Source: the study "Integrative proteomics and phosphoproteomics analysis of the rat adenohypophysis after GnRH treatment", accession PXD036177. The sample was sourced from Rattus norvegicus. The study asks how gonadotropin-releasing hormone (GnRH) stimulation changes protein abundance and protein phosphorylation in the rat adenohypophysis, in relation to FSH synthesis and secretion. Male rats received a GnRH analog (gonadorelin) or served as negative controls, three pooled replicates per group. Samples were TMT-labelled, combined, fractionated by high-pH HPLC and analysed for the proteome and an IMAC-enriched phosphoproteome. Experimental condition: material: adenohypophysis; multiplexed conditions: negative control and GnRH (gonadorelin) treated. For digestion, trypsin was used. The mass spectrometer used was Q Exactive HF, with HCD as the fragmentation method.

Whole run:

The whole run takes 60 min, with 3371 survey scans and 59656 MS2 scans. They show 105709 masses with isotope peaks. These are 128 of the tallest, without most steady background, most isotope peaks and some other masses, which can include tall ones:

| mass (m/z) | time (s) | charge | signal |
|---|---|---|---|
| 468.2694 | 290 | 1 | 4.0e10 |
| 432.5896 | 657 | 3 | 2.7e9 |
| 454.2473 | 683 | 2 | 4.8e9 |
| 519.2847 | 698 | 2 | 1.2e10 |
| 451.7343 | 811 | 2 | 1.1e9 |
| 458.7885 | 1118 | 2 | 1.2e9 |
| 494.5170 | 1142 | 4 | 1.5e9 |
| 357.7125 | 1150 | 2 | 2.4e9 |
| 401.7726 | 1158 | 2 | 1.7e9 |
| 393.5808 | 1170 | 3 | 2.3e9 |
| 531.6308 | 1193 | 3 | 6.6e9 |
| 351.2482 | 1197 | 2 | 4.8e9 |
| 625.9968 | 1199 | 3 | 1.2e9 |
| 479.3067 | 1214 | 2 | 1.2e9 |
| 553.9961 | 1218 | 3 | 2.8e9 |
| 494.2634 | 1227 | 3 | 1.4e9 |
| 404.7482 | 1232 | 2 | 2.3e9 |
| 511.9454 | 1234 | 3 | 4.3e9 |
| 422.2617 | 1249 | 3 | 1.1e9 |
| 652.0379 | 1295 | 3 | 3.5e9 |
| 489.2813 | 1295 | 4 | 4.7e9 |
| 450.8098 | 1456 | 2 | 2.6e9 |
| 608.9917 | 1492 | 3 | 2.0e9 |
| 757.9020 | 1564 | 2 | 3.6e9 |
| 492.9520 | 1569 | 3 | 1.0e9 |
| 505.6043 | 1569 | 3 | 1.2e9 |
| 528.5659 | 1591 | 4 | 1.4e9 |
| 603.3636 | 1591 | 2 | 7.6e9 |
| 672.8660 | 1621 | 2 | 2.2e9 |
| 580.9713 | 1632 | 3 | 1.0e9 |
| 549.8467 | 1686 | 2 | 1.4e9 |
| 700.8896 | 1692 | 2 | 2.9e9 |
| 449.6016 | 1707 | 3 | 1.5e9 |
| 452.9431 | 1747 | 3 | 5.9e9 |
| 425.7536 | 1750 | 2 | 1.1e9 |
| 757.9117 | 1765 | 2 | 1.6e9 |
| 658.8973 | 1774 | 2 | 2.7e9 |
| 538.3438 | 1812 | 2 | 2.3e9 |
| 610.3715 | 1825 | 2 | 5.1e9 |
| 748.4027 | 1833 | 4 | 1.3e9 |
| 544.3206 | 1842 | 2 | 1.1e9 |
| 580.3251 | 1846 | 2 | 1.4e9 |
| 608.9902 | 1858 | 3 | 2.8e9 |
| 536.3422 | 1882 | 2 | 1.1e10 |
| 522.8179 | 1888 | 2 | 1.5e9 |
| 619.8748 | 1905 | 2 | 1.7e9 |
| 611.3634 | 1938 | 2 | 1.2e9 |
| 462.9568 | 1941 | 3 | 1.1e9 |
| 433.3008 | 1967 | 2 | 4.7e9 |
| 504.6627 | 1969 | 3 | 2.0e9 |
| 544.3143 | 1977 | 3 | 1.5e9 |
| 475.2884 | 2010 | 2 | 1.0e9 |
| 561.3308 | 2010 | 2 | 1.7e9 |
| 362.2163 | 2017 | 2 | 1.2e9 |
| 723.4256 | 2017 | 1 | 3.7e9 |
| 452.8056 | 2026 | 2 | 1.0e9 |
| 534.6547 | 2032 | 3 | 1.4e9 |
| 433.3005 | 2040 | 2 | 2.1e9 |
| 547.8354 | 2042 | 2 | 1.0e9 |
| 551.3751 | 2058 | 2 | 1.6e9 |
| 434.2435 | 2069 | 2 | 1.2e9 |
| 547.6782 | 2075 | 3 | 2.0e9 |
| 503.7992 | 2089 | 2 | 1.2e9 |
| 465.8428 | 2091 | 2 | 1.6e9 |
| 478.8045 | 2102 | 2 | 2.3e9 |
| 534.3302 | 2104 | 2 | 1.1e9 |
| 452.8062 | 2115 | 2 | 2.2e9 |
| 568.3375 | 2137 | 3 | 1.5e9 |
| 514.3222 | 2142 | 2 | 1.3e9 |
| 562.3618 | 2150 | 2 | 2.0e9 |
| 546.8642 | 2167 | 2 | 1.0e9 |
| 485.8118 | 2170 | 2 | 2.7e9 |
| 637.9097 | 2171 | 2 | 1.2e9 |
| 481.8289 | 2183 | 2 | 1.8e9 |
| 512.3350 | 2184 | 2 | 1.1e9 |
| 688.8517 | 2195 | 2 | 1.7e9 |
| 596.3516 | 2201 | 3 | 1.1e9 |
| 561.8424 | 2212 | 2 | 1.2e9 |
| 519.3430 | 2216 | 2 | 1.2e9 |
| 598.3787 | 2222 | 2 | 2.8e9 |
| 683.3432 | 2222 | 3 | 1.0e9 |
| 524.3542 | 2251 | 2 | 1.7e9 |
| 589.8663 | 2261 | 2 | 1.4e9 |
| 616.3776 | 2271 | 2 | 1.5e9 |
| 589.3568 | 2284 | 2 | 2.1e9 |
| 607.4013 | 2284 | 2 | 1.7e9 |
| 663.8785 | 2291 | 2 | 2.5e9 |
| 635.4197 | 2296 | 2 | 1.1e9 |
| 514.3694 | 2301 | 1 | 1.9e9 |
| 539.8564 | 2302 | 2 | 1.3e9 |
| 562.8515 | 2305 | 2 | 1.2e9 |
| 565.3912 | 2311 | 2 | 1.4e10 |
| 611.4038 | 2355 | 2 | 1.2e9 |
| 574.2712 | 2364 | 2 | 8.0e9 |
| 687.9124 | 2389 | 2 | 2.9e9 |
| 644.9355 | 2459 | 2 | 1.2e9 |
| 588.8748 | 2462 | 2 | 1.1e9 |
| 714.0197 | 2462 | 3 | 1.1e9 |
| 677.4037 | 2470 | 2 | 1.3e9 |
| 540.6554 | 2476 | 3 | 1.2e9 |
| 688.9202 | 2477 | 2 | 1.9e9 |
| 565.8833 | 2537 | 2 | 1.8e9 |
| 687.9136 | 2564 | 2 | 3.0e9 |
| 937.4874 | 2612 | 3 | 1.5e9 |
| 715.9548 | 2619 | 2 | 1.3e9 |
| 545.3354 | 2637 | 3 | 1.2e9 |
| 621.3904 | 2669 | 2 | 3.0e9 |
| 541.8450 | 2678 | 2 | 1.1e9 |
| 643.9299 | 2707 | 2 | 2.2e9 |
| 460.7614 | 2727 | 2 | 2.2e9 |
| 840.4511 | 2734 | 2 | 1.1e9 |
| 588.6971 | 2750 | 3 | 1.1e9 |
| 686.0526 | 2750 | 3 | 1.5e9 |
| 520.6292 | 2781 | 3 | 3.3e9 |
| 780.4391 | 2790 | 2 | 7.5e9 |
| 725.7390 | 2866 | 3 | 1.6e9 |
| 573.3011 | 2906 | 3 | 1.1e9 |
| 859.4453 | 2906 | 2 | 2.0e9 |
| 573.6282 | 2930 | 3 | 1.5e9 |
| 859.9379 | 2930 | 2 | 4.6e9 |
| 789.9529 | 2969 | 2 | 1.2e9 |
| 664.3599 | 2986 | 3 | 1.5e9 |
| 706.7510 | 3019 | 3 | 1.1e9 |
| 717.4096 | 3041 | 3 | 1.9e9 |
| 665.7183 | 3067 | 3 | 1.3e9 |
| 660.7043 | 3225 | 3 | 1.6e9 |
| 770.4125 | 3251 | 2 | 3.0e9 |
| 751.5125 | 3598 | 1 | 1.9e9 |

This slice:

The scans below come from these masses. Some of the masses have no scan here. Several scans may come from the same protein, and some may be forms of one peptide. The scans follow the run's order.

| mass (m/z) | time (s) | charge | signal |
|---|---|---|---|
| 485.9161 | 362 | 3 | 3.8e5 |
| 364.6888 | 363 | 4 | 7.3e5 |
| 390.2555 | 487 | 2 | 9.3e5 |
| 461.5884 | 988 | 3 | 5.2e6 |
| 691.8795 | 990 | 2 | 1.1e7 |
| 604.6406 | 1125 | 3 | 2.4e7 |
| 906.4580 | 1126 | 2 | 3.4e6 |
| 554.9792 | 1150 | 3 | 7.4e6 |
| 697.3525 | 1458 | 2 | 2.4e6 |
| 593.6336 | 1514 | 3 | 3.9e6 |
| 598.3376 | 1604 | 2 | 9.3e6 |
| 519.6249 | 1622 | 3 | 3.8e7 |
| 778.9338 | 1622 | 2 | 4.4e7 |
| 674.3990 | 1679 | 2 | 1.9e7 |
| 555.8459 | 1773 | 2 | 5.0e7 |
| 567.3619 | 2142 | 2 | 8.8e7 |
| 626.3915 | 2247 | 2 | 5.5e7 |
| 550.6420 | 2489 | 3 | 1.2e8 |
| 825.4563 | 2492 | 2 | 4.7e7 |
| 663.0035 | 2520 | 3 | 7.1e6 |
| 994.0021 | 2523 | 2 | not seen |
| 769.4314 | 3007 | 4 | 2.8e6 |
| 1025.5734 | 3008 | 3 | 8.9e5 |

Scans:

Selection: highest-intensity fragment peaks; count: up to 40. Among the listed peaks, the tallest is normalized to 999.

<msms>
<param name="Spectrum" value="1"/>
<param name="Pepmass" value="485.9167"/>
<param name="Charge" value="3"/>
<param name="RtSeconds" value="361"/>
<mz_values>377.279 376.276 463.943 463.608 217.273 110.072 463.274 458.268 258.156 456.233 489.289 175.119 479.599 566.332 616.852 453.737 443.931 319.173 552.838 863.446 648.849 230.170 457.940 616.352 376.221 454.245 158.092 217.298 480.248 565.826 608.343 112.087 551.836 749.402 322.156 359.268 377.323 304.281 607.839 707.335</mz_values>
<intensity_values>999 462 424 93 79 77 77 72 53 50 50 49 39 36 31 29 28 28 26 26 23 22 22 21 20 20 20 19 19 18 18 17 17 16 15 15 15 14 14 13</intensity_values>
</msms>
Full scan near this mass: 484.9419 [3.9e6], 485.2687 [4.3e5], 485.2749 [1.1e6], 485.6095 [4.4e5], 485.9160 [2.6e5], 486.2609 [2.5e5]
Peak identities: {"110.072": "imm(H)", "112.087": "imm(R-17)", "158.092": "y1-17", "175.119": "y1", "230.170": "whole tag", "319.173": "y3", "456.233": "y4", "489.289": "b3", "707.335": "y6", "749.402": "b5", "863.446": "b6"}
Suggested sequence: (tmt)-ASTPYNHHGSR, probability 90%
From: Cleavage and polyadenylation specificity factor subunit 7 (Cpsf7, Q5XI29)

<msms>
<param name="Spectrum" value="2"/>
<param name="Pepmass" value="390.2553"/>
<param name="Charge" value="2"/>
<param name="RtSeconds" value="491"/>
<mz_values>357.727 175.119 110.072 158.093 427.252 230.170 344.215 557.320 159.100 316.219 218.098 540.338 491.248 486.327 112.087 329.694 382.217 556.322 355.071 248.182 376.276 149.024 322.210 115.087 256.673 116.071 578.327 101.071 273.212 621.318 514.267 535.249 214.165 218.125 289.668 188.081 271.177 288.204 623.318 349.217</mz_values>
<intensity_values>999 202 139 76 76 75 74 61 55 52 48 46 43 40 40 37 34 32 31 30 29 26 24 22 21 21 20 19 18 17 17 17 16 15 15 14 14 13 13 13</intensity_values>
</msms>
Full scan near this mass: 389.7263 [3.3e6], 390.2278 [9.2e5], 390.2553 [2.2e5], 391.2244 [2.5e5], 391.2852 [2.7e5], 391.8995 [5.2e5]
Peak identities: no assignments
Suggested sequence: none found

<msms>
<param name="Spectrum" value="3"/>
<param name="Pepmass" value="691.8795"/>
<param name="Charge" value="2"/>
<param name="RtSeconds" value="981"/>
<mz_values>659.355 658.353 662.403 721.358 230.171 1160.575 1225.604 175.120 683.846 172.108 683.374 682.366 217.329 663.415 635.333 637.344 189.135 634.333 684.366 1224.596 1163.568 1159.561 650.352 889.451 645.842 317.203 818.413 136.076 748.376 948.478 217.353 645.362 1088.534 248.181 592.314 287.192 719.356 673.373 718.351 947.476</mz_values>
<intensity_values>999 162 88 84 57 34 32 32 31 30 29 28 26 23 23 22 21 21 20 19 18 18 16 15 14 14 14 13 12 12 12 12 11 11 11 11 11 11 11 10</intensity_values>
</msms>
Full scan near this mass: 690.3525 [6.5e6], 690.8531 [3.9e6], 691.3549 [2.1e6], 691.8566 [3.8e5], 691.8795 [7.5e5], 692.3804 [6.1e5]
Peak identities: {"175.120": "y1", "230.171": "whole tag", "317.203": "b1", "592.314": "b4", "662.403": "y6", "721.358": "b5", "818.413": "b6"}
Suggested sequence: (tmt)-SSSTEPPPPVR, probability 90%
From: Cleavage and polyadenylation specificity factor subunit 7 (Cpsf7, Q5XI29)

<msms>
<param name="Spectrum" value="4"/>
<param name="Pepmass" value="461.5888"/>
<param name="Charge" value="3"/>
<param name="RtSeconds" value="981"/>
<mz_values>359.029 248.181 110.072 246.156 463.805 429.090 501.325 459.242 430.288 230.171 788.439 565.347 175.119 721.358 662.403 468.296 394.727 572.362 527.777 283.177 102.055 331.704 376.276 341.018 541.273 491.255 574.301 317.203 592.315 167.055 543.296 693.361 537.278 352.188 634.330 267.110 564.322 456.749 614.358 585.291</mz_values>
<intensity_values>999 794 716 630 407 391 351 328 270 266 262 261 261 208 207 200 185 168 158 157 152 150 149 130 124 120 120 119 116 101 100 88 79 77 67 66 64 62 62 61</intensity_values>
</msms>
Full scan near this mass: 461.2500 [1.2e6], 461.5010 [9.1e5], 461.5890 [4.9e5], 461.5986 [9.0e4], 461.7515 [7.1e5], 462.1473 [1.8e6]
Same neutral mass as scan 3, at another charge and at about the same time. Shared peaks include that scan's b1, b4, b5, y1 and y6.
Peak identities: {"102.055": "imm(E)", "175.119": "y1", "230.171": "whole tag", "283.177": "y5(2+)", "317.203": "b1", "331.704": "y6(2+)", "468.296": "y4", "564.322": "a4", "565.347": "y5", "574.301": "b4-18", "592.315": "b4", "662.403": "y6", "693.361": "a5", "721.358": "b5"}
Suggested sequence: (tmt)-SSSTEPPPPVR, probability 99%
From: Cleavage and polyadenylation specificity factor subunit 7 (Cpsf7, Q5XI29)

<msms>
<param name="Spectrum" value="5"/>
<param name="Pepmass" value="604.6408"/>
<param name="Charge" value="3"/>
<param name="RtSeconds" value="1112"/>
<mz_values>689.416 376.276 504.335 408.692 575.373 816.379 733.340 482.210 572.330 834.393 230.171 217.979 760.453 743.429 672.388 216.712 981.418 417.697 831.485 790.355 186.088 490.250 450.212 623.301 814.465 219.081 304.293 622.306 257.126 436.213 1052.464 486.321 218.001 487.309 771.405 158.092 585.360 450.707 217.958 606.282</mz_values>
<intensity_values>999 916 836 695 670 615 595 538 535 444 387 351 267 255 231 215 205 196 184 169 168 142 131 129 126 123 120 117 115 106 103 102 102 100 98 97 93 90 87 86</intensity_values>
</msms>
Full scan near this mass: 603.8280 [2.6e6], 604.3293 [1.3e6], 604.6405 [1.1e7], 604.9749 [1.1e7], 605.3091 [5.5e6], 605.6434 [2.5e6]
Peak identities: {"158.092": "int(AN-28)", "186.088": "int(AN)", "219.081": "int(M(ox)A)", "230.171": "whole tag", "257.126": "int(AAN)", "376.276": "y1", "486.321": "y2-18", "487.309": "y2-17", "490.250": "b2", "504.335": "y2", "575.373": "y3", "672.388": "y4-17", "689.416": "y4", "733.340": "b4", "743.429": "y5-17", "760.453": "y5", "814.465": "y6-17", "816.379": "b5-18", "831.485": "y6", "834.393": "b5", "981.418": "b6", "1052.464": "b7"}
Suggested sequence: (tmt)-EMDQTM(ox)AANAQK(tmt), probability 99%
From: UMP-CMP kinase (Cmpk1, Q4KM73)

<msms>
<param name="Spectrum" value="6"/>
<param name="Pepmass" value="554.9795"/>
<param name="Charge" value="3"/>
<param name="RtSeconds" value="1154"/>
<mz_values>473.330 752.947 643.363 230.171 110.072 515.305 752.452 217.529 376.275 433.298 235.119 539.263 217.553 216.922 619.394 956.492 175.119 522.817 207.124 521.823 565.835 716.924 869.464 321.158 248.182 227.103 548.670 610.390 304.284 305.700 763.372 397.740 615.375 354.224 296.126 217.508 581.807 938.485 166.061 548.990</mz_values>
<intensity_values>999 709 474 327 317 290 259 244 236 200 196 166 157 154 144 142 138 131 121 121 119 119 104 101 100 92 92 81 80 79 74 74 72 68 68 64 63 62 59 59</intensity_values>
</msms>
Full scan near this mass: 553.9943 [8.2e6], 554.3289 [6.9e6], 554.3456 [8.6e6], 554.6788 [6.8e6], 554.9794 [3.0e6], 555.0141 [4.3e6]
Peak identities: {"110.072": "imm(H)", "207.124": "int(PH-28)", "227.103": "int(PE)", "230.171": "whole tag", "235.119": "int(PH)", "305.700": "y3(2+)", "354.224": "y4(2+)", "376.275": "y1", "397.740": "y5(2+)", "473.330": "y2", "515.305": "b3", "610.390": "y3", "643.363": "b4", "869.464": "b6", "938.485": "b7-18", "956.492": "b7"}
Suggested sequence: (tmt)-GLDQPESPHPK(tmt), probability 99%
From: General transcription factor 3C polypeptide 2 (Gtf3c2, A0A8I6A405)

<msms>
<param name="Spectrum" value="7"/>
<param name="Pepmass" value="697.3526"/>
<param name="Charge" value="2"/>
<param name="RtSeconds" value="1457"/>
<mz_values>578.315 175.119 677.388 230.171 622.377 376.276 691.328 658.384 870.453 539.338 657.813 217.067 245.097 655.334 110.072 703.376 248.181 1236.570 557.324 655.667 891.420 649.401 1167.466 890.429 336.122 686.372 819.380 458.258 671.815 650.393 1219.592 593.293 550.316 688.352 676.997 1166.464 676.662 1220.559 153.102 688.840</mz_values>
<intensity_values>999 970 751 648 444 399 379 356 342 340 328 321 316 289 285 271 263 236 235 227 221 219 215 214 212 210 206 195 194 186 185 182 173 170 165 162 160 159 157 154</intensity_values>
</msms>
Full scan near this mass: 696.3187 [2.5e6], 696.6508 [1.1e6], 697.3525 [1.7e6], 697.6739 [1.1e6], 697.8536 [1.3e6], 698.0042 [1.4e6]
Peak identities: {"175.119": "y1", "230.171": "whole tag", "688.352": "precursor-18(2+)", "688.840": "precursor-17(2+)", "691.328": "b4", "703.376": "y6", "1219.592": "b9"}
Suggested sequence: (tmt)-SVC(cam)DLTQADR, probability 60%
From: Small nuclear ribonucleoprotein U11/U12 subunit 48 (Snrnp48, A0A8I6A3E2), if the peptide is right

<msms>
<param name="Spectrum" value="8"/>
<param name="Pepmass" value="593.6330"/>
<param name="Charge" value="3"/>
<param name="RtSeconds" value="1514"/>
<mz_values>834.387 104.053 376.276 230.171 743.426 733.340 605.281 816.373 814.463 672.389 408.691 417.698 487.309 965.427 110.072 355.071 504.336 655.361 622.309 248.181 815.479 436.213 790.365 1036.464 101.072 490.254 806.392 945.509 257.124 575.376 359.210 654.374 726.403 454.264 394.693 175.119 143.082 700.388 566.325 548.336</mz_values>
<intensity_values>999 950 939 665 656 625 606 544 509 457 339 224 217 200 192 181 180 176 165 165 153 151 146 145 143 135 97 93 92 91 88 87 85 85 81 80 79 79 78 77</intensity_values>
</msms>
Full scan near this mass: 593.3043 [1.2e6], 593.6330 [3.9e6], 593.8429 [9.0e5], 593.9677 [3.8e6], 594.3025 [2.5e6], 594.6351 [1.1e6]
Peak identities: no assignments
Suggested sequence: no confident match

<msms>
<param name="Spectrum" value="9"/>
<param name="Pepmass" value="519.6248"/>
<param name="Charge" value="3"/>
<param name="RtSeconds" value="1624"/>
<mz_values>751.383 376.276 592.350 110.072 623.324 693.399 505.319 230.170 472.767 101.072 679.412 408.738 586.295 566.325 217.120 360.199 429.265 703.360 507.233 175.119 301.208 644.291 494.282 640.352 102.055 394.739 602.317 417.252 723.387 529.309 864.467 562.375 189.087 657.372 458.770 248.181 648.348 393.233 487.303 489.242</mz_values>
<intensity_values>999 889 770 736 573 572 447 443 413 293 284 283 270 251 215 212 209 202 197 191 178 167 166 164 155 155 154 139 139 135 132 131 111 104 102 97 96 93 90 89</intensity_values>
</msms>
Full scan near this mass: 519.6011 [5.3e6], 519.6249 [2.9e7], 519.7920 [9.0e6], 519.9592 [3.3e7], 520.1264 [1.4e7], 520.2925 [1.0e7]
Peak identities: {"101.072": "imm(Q)", "102.055": "imm(E)", "189.087": "int(TS)", "230.170": "whole tag", "376.276": "y1", "393.233": "b1", "394.739": "y5-18(2+)", "458.770": "y6-18(2+)", "487.303": "y2-18", "494.282": "b2", "505.319": "y2", "592.350": "y3", "623.324": "b3", "693.399": "y4", "723.387": "a4", "751.383": "b4", "864.467": "b5"}
Suggested sequence: (tmt)-YTEQITSEK(tmt), probability 99%
From: NADH dehydrogenase [ubiquinone] 1 alpha subcomplex subunit 5 (Ndufa5, Q63362)

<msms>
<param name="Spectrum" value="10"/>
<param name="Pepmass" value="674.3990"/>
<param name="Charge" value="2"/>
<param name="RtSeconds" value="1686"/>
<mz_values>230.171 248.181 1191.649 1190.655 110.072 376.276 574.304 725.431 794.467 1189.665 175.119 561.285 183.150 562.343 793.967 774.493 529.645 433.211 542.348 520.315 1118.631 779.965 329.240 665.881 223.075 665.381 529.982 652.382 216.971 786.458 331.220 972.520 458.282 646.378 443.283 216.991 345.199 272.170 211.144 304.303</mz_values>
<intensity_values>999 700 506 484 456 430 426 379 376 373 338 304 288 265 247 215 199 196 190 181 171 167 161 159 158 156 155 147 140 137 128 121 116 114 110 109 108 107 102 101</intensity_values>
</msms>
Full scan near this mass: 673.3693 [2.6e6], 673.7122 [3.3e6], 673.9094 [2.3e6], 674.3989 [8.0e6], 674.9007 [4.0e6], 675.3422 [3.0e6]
Peak identities: {"230.171": "whole tag", "331.220": "b1", "376.276": "y1", "562.343": "y3", "574.304": "b3", "665.881": "precursor-17(2+)", "774.493": "y5", "786.458": "b5", "972.520": "b7"}
Suggested sequence: (tmt)-TQDVLGEK(tmt), probability 98%
From: RCG46746 (rCG_46746, A6IX71)

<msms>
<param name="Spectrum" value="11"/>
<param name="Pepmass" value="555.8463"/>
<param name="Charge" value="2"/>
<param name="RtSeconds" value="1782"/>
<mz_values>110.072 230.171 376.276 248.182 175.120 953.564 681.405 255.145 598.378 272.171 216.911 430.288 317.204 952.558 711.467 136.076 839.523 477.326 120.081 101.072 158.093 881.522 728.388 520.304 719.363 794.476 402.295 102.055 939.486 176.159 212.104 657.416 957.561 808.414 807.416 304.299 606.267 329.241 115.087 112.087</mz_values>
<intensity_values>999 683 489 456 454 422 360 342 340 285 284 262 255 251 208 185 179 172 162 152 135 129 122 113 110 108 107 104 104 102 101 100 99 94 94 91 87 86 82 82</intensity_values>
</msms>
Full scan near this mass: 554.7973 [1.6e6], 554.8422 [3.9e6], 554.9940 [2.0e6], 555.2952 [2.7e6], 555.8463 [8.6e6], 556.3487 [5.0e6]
Peak identities: {"101.072": "imm(Q)", "112.087": "imm(R-17)", "158.093": "y1-17", "175.120": "y1", "230.171": "whole tag", "255.145": "y2-17", "272.171": "y2", "317.204": "b1", "402.295": "a2", "430.288": "b2", "598.378": "b4", "681.405": "y6", "711.467": "b5", "839.523": "b6"}
Suggested sequence: (tmt)-SLPAIQPR, probability 99%
From: Plasmalemma vesicle-associated protein (Plvap, Q9WV78)

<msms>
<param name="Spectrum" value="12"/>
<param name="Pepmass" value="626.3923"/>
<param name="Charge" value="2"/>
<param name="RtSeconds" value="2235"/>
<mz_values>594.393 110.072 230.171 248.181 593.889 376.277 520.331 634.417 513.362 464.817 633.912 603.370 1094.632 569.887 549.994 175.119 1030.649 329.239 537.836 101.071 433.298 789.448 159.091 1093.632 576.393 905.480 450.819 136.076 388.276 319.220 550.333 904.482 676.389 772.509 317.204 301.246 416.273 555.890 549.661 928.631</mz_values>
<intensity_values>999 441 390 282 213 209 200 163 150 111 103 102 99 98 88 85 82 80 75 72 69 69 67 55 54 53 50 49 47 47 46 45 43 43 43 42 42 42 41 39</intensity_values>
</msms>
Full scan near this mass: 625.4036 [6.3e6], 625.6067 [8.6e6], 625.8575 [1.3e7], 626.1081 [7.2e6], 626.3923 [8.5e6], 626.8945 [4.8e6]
Peak identities: {"230.171": "whole tag", "317.204": "b1", "376.277": "y1", "388.276": "a2", "416.273": "b2", "576.393": "y3", "594.393": "precursor-64(2+)", "676.389": "b4"}
Suggested sequence: (tmt)-SVLM(ox)SLK(tmt), probability 90%
From: Clathrin light chain B (Cltb, P08082)

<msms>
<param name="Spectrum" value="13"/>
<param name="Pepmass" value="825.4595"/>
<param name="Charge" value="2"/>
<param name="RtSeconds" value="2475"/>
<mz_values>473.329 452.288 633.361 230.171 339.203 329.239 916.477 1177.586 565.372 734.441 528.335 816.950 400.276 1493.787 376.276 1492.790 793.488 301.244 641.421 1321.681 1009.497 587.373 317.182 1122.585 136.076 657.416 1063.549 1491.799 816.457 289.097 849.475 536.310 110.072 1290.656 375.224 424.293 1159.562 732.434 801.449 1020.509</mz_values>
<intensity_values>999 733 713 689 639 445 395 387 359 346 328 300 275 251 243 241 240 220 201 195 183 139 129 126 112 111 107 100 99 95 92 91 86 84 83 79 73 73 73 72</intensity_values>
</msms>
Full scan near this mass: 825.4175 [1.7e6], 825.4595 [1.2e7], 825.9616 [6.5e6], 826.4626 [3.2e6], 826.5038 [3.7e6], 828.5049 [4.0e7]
Peak identities: {"230.171": "whole tag", "301.244": "a1", "329.239": "b1", "376.276": "y1", "400.276": "b2", "473.329": "y2", "528.335": "b3", "587.373": "y3", "641.421": "b4", "734.441": "y4", "801.449": "b5", "816.457": "precursor-18(2+)", "816.950": "precursor-17(2+)", "849.475": "y5", "916.477": "b6", "1009.497": "y6", "1063.549": "b7", "1122.585": "y7", "1177.586": "b8", "1321.681": "y9"}
Suggested sequence: (tmt)-VAQLC(cam)DFNPK(tmt), probability 99%
From: Clathrin light chain B (Cltb, P08082)

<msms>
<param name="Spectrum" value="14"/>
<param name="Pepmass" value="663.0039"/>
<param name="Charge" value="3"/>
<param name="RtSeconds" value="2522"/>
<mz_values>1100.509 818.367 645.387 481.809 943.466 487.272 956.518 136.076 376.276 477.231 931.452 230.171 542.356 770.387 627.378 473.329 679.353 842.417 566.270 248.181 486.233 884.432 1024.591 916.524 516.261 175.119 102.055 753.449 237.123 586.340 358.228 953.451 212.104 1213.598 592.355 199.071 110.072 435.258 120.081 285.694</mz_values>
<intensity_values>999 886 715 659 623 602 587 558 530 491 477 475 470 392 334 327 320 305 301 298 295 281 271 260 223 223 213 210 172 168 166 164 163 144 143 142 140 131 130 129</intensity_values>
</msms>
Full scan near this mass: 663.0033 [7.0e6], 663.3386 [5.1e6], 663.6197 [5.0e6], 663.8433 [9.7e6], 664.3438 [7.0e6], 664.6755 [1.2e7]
Peak identities: {"136.076": "imm(Y)", "175.119": "y1", "230.171": "whole tag", "358.228": "b1", "566.270": "y4", "679.353": "y5", "818.367": "b5", "842.417": "y6", "931.452": "b6", "943.466": "y7"}
Suggested sequence: (tmt)-QC(cam)QGDLITYINYNR, probability 99%
From: Plasmalemma vesicle-associated protein (Plvap, Q9WV78)

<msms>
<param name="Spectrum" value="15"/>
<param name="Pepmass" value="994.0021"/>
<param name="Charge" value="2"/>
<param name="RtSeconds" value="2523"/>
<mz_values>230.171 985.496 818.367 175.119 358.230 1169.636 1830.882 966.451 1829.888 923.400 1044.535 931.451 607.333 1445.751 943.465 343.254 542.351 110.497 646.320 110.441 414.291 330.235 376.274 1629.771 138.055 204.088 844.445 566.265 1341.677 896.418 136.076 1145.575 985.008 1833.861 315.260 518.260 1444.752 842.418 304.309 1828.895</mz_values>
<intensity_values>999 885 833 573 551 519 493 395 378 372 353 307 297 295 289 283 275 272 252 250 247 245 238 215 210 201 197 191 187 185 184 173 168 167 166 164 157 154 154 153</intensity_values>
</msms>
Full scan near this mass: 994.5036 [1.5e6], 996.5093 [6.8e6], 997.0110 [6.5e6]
Same neutral mass as scan 14, at another charge and at about the same time. Recurring here: scan 14's b1, b5, b6, y1, y4, y6 and y7.
Peak identities: {"136.076": "imm(Y)", "175.119": "y1", "230.171": "whole tag", "330.235": "a1", "358.230": "b1", "518.260": "b2", "566.265": "y4", "646.320": "b3", "818.367": "b5", "842.418": "y6", "931.451": "b6", "943.465": "y7", "985.496": "precursor-17(2+)", "1044.535": "b7", "1145.575": "b8", "1169.636": "y9", "1341.677": "y11", "1629.771": "y13"}
Suggested sequence: (tmt)-QC(cam)QGDLITYINYNR, probability 99%
From: Plasmalemma vesicle-associated protein (Plvap, Q9WV78)

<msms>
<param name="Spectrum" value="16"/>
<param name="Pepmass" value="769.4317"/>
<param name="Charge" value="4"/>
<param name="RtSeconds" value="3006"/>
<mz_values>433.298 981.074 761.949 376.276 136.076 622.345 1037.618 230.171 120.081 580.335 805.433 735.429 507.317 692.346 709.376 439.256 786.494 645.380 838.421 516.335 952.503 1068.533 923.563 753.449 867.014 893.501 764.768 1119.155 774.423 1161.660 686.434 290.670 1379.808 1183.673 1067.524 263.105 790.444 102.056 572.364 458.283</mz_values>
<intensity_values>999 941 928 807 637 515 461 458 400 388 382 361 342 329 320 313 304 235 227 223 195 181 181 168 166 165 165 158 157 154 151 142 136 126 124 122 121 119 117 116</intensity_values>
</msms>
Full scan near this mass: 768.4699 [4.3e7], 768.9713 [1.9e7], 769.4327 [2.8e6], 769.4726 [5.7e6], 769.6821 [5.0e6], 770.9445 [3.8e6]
Peak identities: {"102.056": "imm(E)", "136.076": "imm(Y)", "230.171": "whole tag", "290.670": "y3(2+)", "376.276": "y1", "433.298": "y2", "439.256": "int(PIID)", "516.335": "y3-64", "572.364": "b3", "580.335": "y3", "645.380": "y4-64", "692.346": "y4-17", "709.376": "y4", "735.429": "b4", "761.949": "b9(2+)", "774.423": "y5-64", "838.421": "y5", "867.014": "b11(2+)", "923.563": "b12(2+)", "981.074": "b13(2+)", "1037.618": "b14(2+)", "1119.155": "b15(2+)", "1183.673": "b16(2+)"}
Suggested sequence: (tmt)-IQTYLESTK(tmt)PIIDLYEEM(ox)GK(tmt), probability 99%
From: UMP-CMP kinase (Cmpk1, Q4KM73)
Probable co-eluting peptide: (tmt)-EAFDLFDADGTGTIDMK(tmt), 3+, precursor 768.72. Ions: y2 507.317, y3 622.345, b5 805.433, y6 893.501, b6 952.503, b7 1067.524

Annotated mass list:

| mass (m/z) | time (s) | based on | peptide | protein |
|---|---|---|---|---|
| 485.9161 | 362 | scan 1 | (tmt)-ASTPYNHHGSR | Cpsf7 |
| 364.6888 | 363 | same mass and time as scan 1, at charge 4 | (tmt)-ASTPYNHHGSR | Cpsf7 |
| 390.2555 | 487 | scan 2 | unknown | - |
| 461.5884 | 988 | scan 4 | (tmt)-SSSTEPPPPVR | Cpsf7 |
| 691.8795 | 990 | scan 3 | (tmt)-SSSTEPPPPVR | Cpsf7 |
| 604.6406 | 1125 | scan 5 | (tmt)-EMDQTM(ox)AANAQK(tmt) | Cmpk1 |
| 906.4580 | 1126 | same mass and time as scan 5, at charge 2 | (tmt)-EMDQTM(ox)AANAQK(tmt) | Cmpk1 |
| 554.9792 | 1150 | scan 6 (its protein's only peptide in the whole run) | (tmt)-GLDQPESPHPK(tmt) | Gtf3c2 (rests on one peptide) |
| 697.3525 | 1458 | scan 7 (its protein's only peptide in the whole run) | (tmt)-SVC(cam)DLTQADR (uncertain) | Snrnp48, if the peptide is right (rests on one peptide) |
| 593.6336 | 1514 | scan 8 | unknown | - |
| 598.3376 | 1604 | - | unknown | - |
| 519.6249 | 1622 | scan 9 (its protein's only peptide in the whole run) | (tmt)-YTEQITSEK(tmt) | Ndufa5 (rests on one peptide) |
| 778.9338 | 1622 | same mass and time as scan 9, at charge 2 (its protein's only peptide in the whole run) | (tmt)-YTEQITSEK(tmt) | Ndufa5 (rests on one peptide) |
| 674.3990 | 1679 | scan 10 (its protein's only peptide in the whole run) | (tmt)-TQDVLGEK(tmt) | RCG46746 (A6IX71) (rests on one peptide) |
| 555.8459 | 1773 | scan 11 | (tmt)-SLPAIQPR | Plvap |
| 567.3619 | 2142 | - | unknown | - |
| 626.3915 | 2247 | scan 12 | (tmt)-SVLM(ox)SLK(tmt) | Cltb |
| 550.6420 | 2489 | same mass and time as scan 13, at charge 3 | (tmt)-VAQLC(cam)DFNPK(tmt) | Cltb |
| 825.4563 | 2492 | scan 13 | (tmt)-VAQLC(cam)DFNPK(tmt) | Cltb |
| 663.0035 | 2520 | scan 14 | (tmt)-QC(cam)QGDLITYINYNR | Plvap |
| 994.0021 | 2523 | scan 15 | (tmt)-QC(cam)QGDLITYINYNR | Plvap |
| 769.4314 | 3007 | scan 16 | (tmt)-IQTYLESTK(tmt)PIIDLYEEM(ox)GK(tmt) | Cmpk1 |
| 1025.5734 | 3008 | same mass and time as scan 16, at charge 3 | (tmt)-IQTYLESTK(tmt)PIIDLYEEM(ox)GK(tmt) | Cmpk1 |

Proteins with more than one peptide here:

- Scans 1, 3 and 4: 2 peptides of Cleavage and polyadenylation specificity factor subunit 7 (Cpsf7, Q5XI29). These scans cover residues 46-56 and 304-314 of its 462 residues.
- Scans 5 and 16: 2 peptides of UMP-CMP kinase (Cmpk1, Q4KM73). These scans cover residues 75-86 and 152-171 of its 196 residues.
- Scans 11, 14 and 15: 2 peptides of Plasmalemma vesicle-associated protein (Plvap, Q9WV78). These scans cover residues 117-130 and 391-398 of its 438 residues.
- Scans 12 and 13: 2 peptides of Clathrin light chain B (Cltb, P08082). These scans cover residues 195-204 and 217-223 of its 229 residues.